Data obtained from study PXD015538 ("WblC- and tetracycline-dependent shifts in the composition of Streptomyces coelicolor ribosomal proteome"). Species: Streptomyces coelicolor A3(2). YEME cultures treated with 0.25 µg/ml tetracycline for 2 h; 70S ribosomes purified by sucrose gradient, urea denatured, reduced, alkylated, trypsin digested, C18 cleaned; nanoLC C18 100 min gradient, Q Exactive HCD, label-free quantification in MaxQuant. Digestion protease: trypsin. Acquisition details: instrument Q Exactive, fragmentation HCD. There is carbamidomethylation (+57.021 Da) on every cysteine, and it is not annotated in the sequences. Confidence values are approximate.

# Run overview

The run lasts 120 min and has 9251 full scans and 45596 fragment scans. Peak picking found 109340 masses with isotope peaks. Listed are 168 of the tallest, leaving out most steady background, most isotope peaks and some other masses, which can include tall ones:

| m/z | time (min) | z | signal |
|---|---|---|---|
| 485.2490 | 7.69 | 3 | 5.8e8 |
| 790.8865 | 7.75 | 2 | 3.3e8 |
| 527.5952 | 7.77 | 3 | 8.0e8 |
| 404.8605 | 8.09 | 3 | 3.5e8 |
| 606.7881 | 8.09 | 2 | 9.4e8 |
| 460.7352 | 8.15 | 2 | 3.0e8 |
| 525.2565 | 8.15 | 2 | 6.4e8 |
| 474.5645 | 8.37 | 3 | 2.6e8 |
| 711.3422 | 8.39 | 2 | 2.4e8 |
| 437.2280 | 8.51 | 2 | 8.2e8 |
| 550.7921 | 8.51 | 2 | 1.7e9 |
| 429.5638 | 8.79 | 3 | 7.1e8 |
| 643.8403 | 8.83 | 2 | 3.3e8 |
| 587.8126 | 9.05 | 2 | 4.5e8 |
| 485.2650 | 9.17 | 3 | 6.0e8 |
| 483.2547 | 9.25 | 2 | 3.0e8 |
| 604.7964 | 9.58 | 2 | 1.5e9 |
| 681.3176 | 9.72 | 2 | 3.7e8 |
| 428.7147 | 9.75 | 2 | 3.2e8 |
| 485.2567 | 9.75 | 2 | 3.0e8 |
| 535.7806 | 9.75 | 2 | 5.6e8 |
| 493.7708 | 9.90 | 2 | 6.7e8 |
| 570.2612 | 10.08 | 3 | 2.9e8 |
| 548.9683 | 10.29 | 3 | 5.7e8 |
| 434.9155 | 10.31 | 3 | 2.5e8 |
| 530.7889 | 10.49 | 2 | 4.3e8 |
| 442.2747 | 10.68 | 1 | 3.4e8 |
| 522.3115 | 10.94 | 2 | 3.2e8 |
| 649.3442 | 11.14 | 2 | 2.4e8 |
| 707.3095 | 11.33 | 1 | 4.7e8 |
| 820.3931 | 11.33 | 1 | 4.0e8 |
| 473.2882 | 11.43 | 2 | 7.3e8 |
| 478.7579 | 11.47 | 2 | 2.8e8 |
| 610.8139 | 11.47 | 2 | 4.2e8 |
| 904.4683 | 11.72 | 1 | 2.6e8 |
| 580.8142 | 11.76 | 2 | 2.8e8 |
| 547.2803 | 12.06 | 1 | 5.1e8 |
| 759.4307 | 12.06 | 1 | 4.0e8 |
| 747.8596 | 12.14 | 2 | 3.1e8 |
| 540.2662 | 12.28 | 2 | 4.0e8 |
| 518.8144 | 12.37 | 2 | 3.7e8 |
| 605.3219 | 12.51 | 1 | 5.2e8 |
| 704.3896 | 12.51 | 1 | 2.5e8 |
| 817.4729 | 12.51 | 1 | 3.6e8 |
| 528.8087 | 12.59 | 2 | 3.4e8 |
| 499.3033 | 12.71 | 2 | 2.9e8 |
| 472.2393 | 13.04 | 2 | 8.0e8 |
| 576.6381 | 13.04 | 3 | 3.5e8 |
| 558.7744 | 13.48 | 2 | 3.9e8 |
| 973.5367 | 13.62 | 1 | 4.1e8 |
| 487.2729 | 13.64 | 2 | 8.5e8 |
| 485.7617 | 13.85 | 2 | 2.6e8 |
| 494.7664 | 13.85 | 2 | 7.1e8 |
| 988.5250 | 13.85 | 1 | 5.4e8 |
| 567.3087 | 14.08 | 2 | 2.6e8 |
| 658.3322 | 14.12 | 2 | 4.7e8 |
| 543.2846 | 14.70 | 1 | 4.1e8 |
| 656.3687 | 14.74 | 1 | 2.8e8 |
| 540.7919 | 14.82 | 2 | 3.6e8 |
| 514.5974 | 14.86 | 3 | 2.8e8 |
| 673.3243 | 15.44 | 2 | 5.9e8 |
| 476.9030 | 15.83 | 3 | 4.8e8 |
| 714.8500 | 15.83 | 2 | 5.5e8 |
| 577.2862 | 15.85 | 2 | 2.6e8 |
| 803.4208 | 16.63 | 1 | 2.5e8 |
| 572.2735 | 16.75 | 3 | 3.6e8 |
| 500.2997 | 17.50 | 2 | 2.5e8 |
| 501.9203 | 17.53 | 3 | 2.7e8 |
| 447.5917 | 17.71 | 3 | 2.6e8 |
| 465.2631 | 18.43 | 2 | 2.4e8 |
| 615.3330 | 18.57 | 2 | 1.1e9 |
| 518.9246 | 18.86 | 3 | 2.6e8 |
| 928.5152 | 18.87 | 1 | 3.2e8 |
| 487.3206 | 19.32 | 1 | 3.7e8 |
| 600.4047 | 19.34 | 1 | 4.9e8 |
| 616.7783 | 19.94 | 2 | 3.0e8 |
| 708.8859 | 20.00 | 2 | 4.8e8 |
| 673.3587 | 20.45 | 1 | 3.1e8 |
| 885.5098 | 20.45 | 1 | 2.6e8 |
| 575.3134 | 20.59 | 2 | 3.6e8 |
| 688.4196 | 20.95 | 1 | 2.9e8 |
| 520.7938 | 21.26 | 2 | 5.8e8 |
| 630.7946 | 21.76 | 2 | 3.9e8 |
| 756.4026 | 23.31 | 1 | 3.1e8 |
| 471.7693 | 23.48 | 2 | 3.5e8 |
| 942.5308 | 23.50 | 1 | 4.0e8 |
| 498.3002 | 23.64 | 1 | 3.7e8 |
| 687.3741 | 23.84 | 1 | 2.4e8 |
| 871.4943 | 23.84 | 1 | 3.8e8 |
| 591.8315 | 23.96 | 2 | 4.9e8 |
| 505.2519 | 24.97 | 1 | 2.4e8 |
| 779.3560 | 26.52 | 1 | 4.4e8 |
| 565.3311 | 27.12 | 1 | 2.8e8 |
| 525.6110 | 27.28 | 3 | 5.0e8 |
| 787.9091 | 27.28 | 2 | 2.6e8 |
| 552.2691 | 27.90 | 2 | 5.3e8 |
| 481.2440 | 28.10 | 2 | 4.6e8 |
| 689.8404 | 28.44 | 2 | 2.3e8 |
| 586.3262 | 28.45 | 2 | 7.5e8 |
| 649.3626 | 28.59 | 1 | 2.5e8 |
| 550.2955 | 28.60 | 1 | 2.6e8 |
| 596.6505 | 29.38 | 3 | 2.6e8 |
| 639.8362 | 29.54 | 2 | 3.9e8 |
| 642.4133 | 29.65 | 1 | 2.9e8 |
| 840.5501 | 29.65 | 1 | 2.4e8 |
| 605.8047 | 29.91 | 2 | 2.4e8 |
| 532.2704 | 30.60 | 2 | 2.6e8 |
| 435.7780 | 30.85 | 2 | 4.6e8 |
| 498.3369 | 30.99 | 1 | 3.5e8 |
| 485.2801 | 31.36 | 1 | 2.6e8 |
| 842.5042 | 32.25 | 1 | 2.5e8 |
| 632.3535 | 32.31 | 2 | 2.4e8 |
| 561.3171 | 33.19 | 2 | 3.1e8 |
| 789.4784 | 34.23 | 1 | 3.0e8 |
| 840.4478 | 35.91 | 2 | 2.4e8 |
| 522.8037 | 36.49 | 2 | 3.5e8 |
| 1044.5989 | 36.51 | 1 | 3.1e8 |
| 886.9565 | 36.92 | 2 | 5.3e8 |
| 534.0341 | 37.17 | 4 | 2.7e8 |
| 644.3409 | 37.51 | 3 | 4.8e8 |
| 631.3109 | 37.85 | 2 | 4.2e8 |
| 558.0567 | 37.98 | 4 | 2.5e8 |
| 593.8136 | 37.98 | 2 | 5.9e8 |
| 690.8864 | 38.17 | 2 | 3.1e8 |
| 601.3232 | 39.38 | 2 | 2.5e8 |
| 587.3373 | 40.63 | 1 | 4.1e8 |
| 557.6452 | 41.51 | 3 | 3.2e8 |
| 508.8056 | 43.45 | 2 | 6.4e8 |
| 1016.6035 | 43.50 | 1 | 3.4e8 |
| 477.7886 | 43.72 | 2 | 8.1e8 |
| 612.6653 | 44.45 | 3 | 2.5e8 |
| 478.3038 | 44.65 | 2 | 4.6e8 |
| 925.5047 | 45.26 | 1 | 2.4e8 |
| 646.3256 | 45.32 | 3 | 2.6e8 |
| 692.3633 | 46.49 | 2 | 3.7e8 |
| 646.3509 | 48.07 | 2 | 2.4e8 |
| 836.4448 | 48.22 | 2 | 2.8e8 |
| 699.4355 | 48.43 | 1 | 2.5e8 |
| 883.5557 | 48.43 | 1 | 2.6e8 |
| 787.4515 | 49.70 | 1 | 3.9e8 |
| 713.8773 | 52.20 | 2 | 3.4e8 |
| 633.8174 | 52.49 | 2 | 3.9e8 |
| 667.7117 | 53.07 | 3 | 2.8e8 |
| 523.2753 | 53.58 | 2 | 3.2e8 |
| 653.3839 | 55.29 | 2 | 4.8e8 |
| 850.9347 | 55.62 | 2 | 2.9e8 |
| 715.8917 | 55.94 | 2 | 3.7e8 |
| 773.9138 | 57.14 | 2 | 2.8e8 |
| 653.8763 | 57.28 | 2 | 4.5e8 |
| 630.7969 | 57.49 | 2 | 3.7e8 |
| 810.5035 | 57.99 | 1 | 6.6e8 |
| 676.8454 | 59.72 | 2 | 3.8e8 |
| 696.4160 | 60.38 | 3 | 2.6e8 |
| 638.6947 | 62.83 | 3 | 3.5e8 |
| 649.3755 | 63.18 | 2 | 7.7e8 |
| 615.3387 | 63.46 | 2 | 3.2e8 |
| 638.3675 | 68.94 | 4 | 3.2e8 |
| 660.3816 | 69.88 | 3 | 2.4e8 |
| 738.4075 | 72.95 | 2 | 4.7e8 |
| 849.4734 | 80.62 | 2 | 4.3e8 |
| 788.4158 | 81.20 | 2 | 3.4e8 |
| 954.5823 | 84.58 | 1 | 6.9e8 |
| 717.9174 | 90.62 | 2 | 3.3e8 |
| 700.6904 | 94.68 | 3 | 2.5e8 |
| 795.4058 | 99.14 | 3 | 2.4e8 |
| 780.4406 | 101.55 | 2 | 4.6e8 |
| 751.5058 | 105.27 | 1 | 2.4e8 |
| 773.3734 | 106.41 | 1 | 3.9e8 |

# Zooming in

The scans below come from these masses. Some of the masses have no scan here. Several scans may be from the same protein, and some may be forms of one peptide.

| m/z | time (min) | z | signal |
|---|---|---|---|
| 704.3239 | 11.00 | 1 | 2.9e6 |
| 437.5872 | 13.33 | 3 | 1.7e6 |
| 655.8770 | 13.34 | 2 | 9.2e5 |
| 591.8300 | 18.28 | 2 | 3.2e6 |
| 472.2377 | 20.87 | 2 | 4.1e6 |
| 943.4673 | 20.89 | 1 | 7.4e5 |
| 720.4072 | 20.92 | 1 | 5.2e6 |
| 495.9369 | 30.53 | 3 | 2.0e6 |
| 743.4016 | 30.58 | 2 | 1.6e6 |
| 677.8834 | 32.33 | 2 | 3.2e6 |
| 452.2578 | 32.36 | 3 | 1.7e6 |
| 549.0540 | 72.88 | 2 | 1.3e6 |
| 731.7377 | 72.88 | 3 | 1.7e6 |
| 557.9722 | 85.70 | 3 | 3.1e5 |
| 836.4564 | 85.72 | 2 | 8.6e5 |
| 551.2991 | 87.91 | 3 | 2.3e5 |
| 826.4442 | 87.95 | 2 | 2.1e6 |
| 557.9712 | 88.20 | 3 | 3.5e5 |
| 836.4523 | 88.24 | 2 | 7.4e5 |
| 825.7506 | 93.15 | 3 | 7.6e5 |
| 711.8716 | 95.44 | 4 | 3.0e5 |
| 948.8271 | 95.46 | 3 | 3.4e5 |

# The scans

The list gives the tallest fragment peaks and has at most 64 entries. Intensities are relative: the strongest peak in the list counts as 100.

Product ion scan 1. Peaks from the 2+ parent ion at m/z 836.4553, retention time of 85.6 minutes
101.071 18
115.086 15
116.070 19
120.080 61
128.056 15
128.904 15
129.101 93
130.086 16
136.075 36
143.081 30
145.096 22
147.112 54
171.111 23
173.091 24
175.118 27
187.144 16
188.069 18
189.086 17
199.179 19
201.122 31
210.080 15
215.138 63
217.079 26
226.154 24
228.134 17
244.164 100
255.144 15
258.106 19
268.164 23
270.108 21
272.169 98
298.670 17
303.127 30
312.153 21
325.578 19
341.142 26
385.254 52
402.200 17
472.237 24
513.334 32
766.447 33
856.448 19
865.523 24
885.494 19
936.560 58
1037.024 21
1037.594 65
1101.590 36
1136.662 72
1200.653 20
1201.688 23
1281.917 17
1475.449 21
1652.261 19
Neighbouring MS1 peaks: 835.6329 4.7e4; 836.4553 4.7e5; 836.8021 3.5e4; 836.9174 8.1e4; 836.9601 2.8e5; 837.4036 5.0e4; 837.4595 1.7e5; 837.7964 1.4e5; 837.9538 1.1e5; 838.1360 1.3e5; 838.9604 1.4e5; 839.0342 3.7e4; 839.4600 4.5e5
Interpreted peaks: Imm-Q at 101.071, a2 at 115.086, b2 at 143.081, y1 at 175.118, y2-17 at 255.144, b3 at 258.106, y2 at 272.169, b4-18 at 341.142, y3 at 385.254, b5 at 472.237, y7-64 at 766.447, y8-64 at 865.523, y9-64 at 936.560
Plausible peptides:
1. AADTLVTAVM[Oxidation]QGLLPR	90%
From: Uncharacterized RNA methyltransferase SCO5901 (SCO5901, O54099)

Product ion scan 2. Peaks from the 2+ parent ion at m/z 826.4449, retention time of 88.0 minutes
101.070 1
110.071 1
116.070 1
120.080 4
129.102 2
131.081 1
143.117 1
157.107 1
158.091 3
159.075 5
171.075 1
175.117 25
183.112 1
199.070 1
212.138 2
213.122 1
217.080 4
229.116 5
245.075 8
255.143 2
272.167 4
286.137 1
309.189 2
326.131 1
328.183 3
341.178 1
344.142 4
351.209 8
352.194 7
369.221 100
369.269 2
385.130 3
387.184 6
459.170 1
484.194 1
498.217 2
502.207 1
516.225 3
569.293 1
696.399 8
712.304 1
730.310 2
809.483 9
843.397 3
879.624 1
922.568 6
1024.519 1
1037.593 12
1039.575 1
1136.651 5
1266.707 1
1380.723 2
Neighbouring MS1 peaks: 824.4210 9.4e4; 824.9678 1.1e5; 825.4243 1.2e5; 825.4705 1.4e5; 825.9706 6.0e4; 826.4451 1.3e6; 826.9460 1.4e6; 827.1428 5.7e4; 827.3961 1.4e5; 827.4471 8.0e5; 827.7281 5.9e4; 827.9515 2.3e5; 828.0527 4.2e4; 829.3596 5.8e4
Interpreted peaks: a2 at 131.081, y1-18 at 157.107, y1-17 at 158.091, b2 at 159.075, y1 at 175.117, DE-28 internal at 217.080, ID internal at 229.116, DE internal at 245.075, y2-17 at 255.143, y2 at 272.167, GID internal at 286.137, DEV-18 internal at 326.131, VDL internal at 328.183, DEV internal at 344.142, y3-18 at 351.209, y3-17 at 352.194, y3 at 369.221, b4 at 387.184, DEVD internal at 459.170, b5-18 at 498.217, b5 at 516.225, y6 at 696.399, b7-18 at 712.304, y7 at 809.483, b8 at 843.397, y8 at 922.568, y9 at 1037.593, y10 at 1136.651, b13 at 1380.723
Plausible peptides:
1. TGIDEVDLIVLDPPR	99%
From: Uncharacterized RNA methyltransferase SCO5901 (SCO5901, O54099)

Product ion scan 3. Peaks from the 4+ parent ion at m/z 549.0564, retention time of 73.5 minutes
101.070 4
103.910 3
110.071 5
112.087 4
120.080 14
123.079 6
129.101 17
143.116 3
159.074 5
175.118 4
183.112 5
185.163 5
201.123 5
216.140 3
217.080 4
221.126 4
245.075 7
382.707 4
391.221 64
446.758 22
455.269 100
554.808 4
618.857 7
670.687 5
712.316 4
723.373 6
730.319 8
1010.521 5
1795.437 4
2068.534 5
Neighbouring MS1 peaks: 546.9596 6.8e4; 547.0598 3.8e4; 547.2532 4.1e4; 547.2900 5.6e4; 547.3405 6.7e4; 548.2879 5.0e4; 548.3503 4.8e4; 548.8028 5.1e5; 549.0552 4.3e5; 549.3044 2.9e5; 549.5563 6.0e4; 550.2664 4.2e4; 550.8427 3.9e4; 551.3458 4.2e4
Interpreted peaks: Imm-R-17 at 112.087, y1-18 at 129.101, b2 at 159.074, y4^2+ at 216.140, DE-28 internal at 217.080, DE internal at 245.075, y9-17^2+ at 446.758, y9^2+ at 455.269, y12^2+ at 618.857, b7-18 at 712.316, b7 at 730.319
Plausible peptides:
1. TGIDEVDLIVLDPPRAGAGRK with an M+1 precursor	90%
From: Uncharacterized RNA methyltransferase SCO5901 (SCO5901, O54099)

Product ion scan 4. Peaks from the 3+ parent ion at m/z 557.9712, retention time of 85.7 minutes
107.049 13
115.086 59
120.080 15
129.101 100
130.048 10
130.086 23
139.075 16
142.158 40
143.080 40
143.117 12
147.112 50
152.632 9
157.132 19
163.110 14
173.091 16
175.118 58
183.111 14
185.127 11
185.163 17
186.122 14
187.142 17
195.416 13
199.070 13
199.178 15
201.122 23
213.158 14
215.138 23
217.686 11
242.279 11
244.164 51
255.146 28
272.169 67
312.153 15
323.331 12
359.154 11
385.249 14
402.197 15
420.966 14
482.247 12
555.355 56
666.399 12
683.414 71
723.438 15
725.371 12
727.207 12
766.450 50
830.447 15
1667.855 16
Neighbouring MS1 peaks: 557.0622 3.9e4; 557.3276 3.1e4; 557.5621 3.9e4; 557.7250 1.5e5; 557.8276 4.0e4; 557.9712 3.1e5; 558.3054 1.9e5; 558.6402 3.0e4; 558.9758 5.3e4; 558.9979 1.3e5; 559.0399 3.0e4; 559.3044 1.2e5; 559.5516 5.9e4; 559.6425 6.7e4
Same neutral mass as scan 1, at another charge and at about the same time. The peaks in common include scan 1's b2, y1, y2 and y3.
Interpreted peaks: a2 at 115.086, b2 at 143.080, y1 at 175.118, y2-17 at 255.146, y2 at 272.169, b4 at 359.154, y3 at 385.249, y5 at 555.355, y6 at 683.414, b8-18 at 725.371, y7-64 at 766.450, y7 at 830.447
Plausible peptides:
1. AADTLVTAVM[Oxidation]QGLLPR	99%
From: Uncharacterized RNA methyltransferase SCO5901 (SCO5901, O54099)

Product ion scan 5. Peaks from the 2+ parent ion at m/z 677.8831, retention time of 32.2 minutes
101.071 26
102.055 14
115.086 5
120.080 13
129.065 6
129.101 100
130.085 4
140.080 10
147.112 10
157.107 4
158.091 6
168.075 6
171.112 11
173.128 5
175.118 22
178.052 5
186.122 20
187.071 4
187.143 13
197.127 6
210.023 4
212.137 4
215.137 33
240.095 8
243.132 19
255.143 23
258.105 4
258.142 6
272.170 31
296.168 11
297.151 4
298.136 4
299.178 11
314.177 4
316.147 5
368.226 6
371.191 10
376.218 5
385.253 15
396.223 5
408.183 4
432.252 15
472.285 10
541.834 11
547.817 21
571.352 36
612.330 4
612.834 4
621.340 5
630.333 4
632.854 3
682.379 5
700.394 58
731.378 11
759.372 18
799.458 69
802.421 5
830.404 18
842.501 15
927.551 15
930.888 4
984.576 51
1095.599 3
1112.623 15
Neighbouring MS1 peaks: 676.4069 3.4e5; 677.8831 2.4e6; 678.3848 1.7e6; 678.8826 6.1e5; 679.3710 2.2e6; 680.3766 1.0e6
Interpreted peaks: Imm-Q at 101.071, Imm-E at 102.055, y1-18 at 157.107, y1-17 at 158.091, y1 at 175.118, GK internal at 186.122, a2 at 215.137, EQ-18 internal at 240.095, b2 at 243.132, y2-17 at 255.143, EQ internal at 258.105, y2 at 272.170, VES-18 internal at 298.136, QGK internal at 314.177, VES internal at 316.147, y3-17 at 368.226, b3 at 371.191, y3 at 385.253, y10-18^2+ at 547.817, y5 at 571.352, y11-18^2+ at 612.330, y11-17^2+ at 612.834, y11^2+ at 621.340, y6-18 at 682.379, y6 at 700.394, y7 at 799.458, y8 at 927.551, y9 at 984.576, y10-17 at 1095.599
Plausible peptides:
1. IEQGKVESVLPR	99%
From: Uncharacterized RNA methyltransferase SCO5901 (SCO5901, O54099)

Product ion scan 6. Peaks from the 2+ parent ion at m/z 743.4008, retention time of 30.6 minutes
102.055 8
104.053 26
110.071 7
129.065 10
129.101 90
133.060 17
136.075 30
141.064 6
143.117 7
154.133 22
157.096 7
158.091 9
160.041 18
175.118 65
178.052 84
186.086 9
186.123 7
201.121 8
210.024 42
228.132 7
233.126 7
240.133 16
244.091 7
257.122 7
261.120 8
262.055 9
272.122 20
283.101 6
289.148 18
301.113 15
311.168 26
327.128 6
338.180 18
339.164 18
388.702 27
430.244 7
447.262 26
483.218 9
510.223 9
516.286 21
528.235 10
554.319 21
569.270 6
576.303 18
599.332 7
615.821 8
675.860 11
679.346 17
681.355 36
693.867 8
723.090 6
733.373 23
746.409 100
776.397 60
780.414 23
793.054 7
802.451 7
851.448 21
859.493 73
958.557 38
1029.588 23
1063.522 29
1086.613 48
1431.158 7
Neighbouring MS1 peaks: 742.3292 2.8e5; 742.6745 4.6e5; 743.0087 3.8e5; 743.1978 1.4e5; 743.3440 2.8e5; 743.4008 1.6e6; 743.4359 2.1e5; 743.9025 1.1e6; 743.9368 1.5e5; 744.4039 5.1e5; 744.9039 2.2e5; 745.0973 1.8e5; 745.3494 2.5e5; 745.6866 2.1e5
Interpreted peaks: Imm-E at 102.055, GA internal at 129.065, a2 at 129.101, b2 at 157.096, y1-17 at 158.091, y1 at 175.118, QG internal at 186.086, GK internal at 186.123, GAV internal at 228.132, DQ internal at 244.091, QGA internal at 257.122, b3 at 272.122, GDQ internal at 301.113, y4-17 at 430.244, y4 at 447.262, b6-18 at 510.223, b6 at 528.235, y5 at 576.303, y12-17^2+ at 599.332, y14^2+ at 693.867, y7 at 746.409, y8 at 859.493, y9 at 958.557, y10 at 1029.588, y11 at 1086.613
Plausible peptides:
1. VGDQGAVLGIESGKR	99%
From: Uncharacterized RNA methyltransferase SCO5901 (SCO5901, O54099)

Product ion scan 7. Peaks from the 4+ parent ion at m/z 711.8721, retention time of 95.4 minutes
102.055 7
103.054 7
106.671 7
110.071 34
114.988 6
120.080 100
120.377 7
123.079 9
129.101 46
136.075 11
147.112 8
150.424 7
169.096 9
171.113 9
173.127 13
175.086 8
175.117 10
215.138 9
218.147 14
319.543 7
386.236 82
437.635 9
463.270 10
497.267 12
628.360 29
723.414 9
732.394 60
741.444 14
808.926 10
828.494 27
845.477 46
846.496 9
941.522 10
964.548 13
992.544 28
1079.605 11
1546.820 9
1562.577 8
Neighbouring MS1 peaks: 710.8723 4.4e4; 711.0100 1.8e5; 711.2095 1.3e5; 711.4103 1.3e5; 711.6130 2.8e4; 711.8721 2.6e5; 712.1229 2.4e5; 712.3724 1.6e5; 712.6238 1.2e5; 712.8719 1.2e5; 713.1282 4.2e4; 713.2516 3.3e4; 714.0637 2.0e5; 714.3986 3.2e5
Interpreted peaks: Imm-E at 102.055, Imm-H at 110.071, Imm-F at 120.080, y1-18 at 129.101, y1 at 147.112, PA internal at 169.096, b2 at 215.138, y2 at 218.147, y4 at 386.236, y5-18 at 497.267, y6 at 628.360, b6 at 732.394, y7 at 741.444, b7 at 845.477, a8 at 964.548, b8 at 992.544
Plausible peptides:
1. TLRVFDLFPM[Oxidation]TAHVECVAILEPAAK	90%
From: Uncharacterized RNA methyltransferase SCO5901 (SCO5901, O54099)

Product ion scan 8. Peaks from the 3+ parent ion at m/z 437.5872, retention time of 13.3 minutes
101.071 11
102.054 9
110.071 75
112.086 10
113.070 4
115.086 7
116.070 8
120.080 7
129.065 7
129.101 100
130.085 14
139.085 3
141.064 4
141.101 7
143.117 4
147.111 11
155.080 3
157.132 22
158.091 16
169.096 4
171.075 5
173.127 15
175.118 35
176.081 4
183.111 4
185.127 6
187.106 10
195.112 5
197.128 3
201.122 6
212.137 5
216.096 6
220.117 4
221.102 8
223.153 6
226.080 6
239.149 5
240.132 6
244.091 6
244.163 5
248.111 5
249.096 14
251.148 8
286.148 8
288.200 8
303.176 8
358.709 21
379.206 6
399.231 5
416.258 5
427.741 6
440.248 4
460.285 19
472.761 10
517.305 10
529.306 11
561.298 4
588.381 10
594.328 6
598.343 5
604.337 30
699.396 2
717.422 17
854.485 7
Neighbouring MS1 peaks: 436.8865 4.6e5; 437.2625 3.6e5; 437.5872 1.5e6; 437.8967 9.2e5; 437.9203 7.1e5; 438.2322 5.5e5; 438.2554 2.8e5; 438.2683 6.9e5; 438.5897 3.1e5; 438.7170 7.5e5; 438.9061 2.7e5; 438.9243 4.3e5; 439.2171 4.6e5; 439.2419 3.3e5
Interpreted peaks: Imm-Q at 101.071, Imm-H at 110.071, Imm-R-17 at 112.086, y1-17 at 158.091, y1 at 175.118, b2-18 at 212.137, y3-17 at 286.148, y3 at 303.176, QHL internal at 379.206, y4-17 at 399.231, y4 at 416.258, y8^2+ at 427.741, b4-17 at 440.248, y5 at 517.305, b5 at 594.328, y6 at 604.337, y7 at 717.422, y8 at 854.485
Plausible peptides:
1. KTVQHLSTLGAR	99%
From: Uncharacterized RNA methyltransferase SCO5901 (SCO5901, O54099)

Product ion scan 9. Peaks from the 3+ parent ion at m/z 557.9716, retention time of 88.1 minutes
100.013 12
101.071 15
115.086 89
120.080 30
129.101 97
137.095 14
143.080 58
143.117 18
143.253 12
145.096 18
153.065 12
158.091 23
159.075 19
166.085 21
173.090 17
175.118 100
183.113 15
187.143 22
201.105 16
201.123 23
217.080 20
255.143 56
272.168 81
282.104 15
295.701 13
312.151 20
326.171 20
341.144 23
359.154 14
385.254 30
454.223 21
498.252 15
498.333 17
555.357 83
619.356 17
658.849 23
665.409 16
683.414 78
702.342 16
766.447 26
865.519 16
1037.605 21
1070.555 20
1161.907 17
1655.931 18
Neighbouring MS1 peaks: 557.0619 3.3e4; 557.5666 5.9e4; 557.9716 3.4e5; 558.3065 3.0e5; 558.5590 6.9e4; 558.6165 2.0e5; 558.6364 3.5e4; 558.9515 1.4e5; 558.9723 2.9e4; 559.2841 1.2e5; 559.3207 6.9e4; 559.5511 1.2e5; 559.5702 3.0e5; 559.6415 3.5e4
The same precursor as scan 4, but 2 min later. Shared peaks include scan 4's b2, b4, y1, y2, y3, y5 and y6.
Interpreted peaks: Imm-Q at 101.071, a2 at 115.086, b2 at 143.080, TA-28 internal at 145.096, y1-17 at 158.091, TA internal at 173.090, y1 at 175.118, VT-18 internal at 183.113, VT internal at 201.123, DT internal at 217.080, y2-17 at 255.143, y2 at 272.168, b4-18 at 341.144, b4 at 359.154, y3 at 385.254, b5-18 at 454.223, y4 at 498.333, y5 at 555.357, y6 at 683.414, y7-64 at 766.447, y8-64 at 865.519, y10-64 at 1037.605
Plausible peptides:
1. AADTLVTAVM[Oxidation]QGLLPR	99%
From: Uncharacterized RNA methyltransferase SCO5901 (SCO5901, O54099)

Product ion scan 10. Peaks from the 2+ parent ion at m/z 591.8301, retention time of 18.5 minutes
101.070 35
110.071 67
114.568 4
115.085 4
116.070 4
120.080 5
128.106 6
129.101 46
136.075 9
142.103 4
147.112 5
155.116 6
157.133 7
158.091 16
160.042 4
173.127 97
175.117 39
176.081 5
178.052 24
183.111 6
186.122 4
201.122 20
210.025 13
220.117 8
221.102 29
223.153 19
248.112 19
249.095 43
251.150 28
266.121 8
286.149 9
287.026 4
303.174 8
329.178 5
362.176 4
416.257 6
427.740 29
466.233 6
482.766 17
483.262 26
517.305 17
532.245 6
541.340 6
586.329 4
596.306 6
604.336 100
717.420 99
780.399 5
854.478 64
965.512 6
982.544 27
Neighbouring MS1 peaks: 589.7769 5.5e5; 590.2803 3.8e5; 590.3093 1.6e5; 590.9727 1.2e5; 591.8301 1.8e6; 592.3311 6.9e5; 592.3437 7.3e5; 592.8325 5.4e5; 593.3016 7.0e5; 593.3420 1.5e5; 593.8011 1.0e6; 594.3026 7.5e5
Against scan 8, this peptide measures about 128.09 Da lighter. Recurring here: scan 8's y1, y3, y4, y5, y6, y7, y8 and y8^2+. Moved by the same mass: scan 8's b5 to 466.233 (b4 here).
Interpreted peaks: Imm-Q at 101.070, Imm-H at 110.071, y1-17 at 158.091, a2 at 173.127, y1 at 175.117, b2-18 at 183.111, b2 at 201.122, HL-28 internal at 223.153, HL internal at 251.150, QH internal at 266.121, y3-17 at 286.149, y3 at 303.174, b3 at 329.178, y4 at 416.257, y8^2+ at 427.740, b4 at 466.233, y9-18^2+ at 482.766, y9-17^2+ at 483.262, y5 at 517.305, y6-18 at 586.329, y6 at 604.336, y7 at 717.420, y8 at 854.478, y9-17 at 965.512, y9 at 982.544
Plausible peptides:
1. TVQHLSTLGAR	99%
From: Uncharacterized RNA methyltransferase SCO5901 (SCO5901, O54099)

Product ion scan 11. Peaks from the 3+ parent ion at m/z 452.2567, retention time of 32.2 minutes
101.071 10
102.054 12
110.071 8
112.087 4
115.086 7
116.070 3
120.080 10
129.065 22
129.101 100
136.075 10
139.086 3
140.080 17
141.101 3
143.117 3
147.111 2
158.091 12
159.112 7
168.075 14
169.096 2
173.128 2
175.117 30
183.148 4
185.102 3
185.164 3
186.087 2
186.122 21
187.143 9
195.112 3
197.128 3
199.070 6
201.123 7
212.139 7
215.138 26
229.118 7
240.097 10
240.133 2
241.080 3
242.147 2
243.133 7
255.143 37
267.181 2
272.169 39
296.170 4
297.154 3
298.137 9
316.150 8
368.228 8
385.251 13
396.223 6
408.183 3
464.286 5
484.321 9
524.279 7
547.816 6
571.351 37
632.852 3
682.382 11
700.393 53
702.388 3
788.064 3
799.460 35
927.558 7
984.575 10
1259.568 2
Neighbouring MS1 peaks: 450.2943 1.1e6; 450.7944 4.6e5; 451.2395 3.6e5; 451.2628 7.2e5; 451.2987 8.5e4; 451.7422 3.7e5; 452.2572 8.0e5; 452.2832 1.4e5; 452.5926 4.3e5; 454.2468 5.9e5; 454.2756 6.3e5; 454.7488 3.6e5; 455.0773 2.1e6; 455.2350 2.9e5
Same neutral mass as scan 5, in a different charge state and at about the same time. The peaks in common include that scan's y1, y2, y3, y5, y6, y7, y8 and y9.
Interpreted peaks: Imm-Q at 101.071, Imm-E at 102.054, Imm-R-17 at 112.087, y1-17 at 158.091, y1 at 175.117, QG internal at 186.087, GK internal at 186.122, VE-28 internal at 201.123, a2 at 215.138, VE internal at 229.118, b2 at 243.133, y2-17 at 255.143, y2 at 272.169, VES-18 internal at 298.137, VES internal at 316.150, y3-17 at 368.228, y3 at 385.251, y4 at 484.321, y10-18^2+ at 547.816, y5 at 571.351, y6-18 at 682.382, y6 at 700.393, y7 at 799.460, y8 at 927.558, y9 at 984.575
Plausible peptides:
1. IEQGKVESVLPR	99%
From: Uncharacterized RNA methyltransferase SCO5901 (SCO5901, O54099)

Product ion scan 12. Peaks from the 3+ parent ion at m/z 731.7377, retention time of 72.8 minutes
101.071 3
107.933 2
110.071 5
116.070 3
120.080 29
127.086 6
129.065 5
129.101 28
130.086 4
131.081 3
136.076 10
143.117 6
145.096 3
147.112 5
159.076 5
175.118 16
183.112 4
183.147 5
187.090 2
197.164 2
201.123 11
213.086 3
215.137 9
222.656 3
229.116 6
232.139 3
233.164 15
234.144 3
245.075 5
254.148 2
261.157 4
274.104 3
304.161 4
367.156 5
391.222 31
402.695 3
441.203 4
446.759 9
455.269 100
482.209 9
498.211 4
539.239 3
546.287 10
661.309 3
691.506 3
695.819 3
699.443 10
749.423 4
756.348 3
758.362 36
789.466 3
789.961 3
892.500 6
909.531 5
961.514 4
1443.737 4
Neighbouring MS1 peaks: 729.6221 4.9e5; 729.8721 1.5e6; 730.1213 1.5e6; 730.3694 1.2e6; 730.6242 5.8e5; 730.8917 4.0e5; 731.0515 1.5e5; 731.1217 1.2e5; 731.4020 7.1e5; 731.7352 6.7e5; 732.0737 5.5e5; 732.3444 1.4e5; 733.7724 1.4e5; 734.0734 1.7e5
Interpreted peaks: y1-18 at 129.101, y1-17 at 130.086, a2 at 131.081, y1 at 147.112, b2 at 159.076, b3-18 at 254.148, y9-17^2+ at 446.759, y9^2+ at 455.269, b5-18 at 498.211, y15^2+ at 789.466, y15^2+ isotope at 789.961, y9-17 at 892.500, y9 at 909.531
Plausible peptides:
1. TGIDEVDLIVLDPPRAGAGRK with an M+1 precursor	60%
From: Uncharacterized RNA methyltransferase SCO5901 (SCO5901, O54099), if the peptide is right

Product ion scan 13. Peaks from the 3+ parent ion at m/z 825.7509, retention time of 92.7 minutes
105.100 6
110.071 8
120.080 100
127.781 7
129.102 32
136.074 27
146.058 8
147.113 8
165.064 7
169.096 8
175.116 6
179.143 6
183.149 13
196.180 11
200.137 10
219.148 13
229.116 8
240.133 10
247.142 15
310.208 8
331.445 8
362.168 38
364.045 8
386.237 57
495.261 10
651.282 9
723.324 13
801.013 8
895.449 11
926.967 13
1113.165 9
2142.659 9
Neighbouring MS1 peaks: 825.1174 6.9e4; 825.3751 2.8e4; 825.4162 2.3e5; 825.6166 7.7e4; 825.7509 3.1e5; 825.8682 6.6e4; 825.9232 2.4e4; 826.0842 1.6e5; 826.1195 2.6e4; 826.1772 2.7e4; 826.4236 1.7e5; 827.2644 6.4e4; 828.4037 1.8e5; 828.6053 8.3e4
Interpreted peaks: Imm-H at 110.071, Imm-F at 120.080, y1-18 at 129.102, y1 at 147.113, PA internal at 169.096, y2-18 at 200.137, a2 at 219.148, DL internal at 229.116, PAA internal at 240.133, b2 at 247.142, b3 at 362.168, y4 at 386.237, y17^2+ at 926.967
Plausible peptides:
1. VFDLFPM[Oxidation]TAHVECVAILEPAAK with an M+1 precursor	60%
From: Uncharacterized RNA methyltransferase SCO5901 (SCO5901, O54099), if the peptide is right

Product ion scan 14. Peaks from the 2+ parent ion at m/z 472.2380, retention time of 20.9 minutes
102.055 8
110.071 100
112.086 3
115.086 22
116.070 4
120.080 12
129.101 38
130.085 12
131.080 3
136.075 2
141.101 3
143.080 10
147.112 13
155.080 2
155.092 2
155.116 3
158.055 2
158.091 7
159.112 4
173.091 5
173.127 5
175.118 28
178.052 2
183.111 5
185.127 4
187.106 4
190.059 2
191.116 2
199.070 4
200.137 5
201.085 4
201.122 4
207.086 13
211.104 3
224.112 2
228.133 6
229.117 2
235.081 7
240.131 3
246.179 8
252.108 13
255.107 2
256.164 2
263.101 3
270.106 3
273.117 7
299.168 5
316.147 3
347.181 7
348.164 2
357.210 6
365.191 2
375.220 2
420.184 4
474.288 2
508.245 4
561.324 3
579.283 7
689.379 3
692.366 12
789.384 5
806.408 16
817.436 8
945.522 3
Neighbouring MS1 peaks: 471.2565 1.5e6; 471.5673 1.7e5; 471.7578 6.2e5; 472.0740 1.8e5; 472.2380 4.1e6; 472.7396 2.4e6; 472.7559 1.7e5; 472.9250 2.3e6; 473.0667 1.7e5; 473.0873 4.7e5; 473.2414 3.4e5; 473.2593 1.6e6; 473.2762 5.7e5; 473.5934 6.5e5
Interpreted peaks: Imm-H at 110.071, Imm-R-17 at 112.086, Imm-F at 120.080, y1-17 at 158.091, y1 at 175.118, LA internal at 185.127, NL-28 internal at 200.137, a2 at 224.112, NL internal at 228.133, b2-17 at 235.081, b2 at 252.108, LAA internal at 256.164, FD internal at 263.101, y2-17 at 273.117, NLA internal at 299.168, b3-18 at 347.181, b3-17 at 348.164, b3 at 365.191, y3-17 at 420.184, y4 at 508.245, y5 at 579.283, y6 at 692.366, y7-17 at 789.384, y7 at 806.408
Plausible peptides:
1. HNLAAFDR	99%
From: Uncharacterized RNA methyltransferase SCO5901 (SCO5901, O54099)
Probable co-eluting peptide: AAESLKGAGASVEVK/3 at m/z 472.93, with b2 at 143.080, y1 at 147.112, y2 at 246.179, y3 at 375.220, y4 at 474.288, y7 at 689.379, y9 at 817.436, y10 at 945.522

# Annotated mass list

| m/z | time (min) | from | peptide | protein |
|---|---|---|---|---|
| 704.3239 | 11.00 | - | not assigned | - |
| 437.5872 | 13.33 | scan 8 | KTVQHLSTLGAR | SCO5901 |
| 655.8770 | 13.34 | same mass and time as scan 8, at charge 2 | KTVQHLSTLGAR | SCO5901 |
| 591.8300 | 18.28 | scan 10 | TVQHLSTLGAR | SCO5901 |
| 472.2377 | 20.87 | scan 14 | HNLAAFDR | SCO5901 |
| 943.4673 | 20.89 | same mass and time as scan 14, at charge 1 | HNLAAFDR | SCO5901 |
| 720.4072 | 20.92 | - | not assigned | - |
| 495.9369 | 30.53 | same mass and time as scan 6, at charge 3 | VGDQGAVLGIESGKR | SCO5901 |
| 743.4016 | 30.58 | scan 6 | VGDQGAVLGIESGKR | SCO5901 |
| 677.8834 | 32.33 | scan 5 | IEQGKVESVLPR | SCO5901 |
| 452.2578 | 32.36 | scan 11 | IEQGKVESVLPR | SCO5901 |
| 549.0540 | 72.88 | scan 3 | TGIDEVDLIVLDPPRAGAGRK with an M+1 precursor | SCO5901 |
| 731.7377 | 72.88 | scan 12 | TGIDEVDLIVLDPPRAGAGRK with an M+1 precursor (uncertain) | SCO5901, if the peptide is right |
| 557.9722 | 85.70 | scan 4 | AADTLVTAVM[Oxidation]QGLLPR | SCO5901 |
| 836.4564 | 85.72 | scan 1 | AADTLVTAVM[Oxidation]QGLLPR | SCO5901 |
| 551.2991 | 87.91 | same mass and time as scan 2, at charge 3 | TGIDEVDLIVLDPPR | SCO5901 |
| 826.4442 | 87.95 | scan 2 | TGIDEVDLIVLDPPR | SCO5901 |
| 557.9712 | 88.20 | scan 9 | AADTLVTAVM[Oxidation]QGLLPR | SCO5901 |
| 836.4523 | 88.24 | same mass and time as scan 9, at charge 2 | AADTLVTAVM[Oxidation]QGLLPR | SCO5901 |
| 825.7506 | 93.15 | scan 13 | VFDLFPM[Oxidation]TAHVECVAILEPAAK with an M+1 precursor (uncertain) | SCO5901, if the peptide is right |
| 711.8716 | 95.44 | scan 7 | TLRVFDLFPM[Oxidation]TAHVECVAILEPAAK | SCO5901 |
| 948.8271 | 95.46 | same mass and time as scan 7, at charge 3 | TLRVFDLFPM[Oxidation]TAHVECVAILEPAAK | SCO5901 |

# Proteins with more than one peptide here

- Scans 1, 2, 3, 4, 5, 6, 7, 8, 9, 10, 11 and 14: 9 peptides of Uncharacterized RNA methyltransferase SCO5901 (SCO5901, O54099). These scans cover residues 292-307, 330-344, 351-358, 361-404 and 432-456 of its 458 residues. Scans 12 and 13 may belong here too.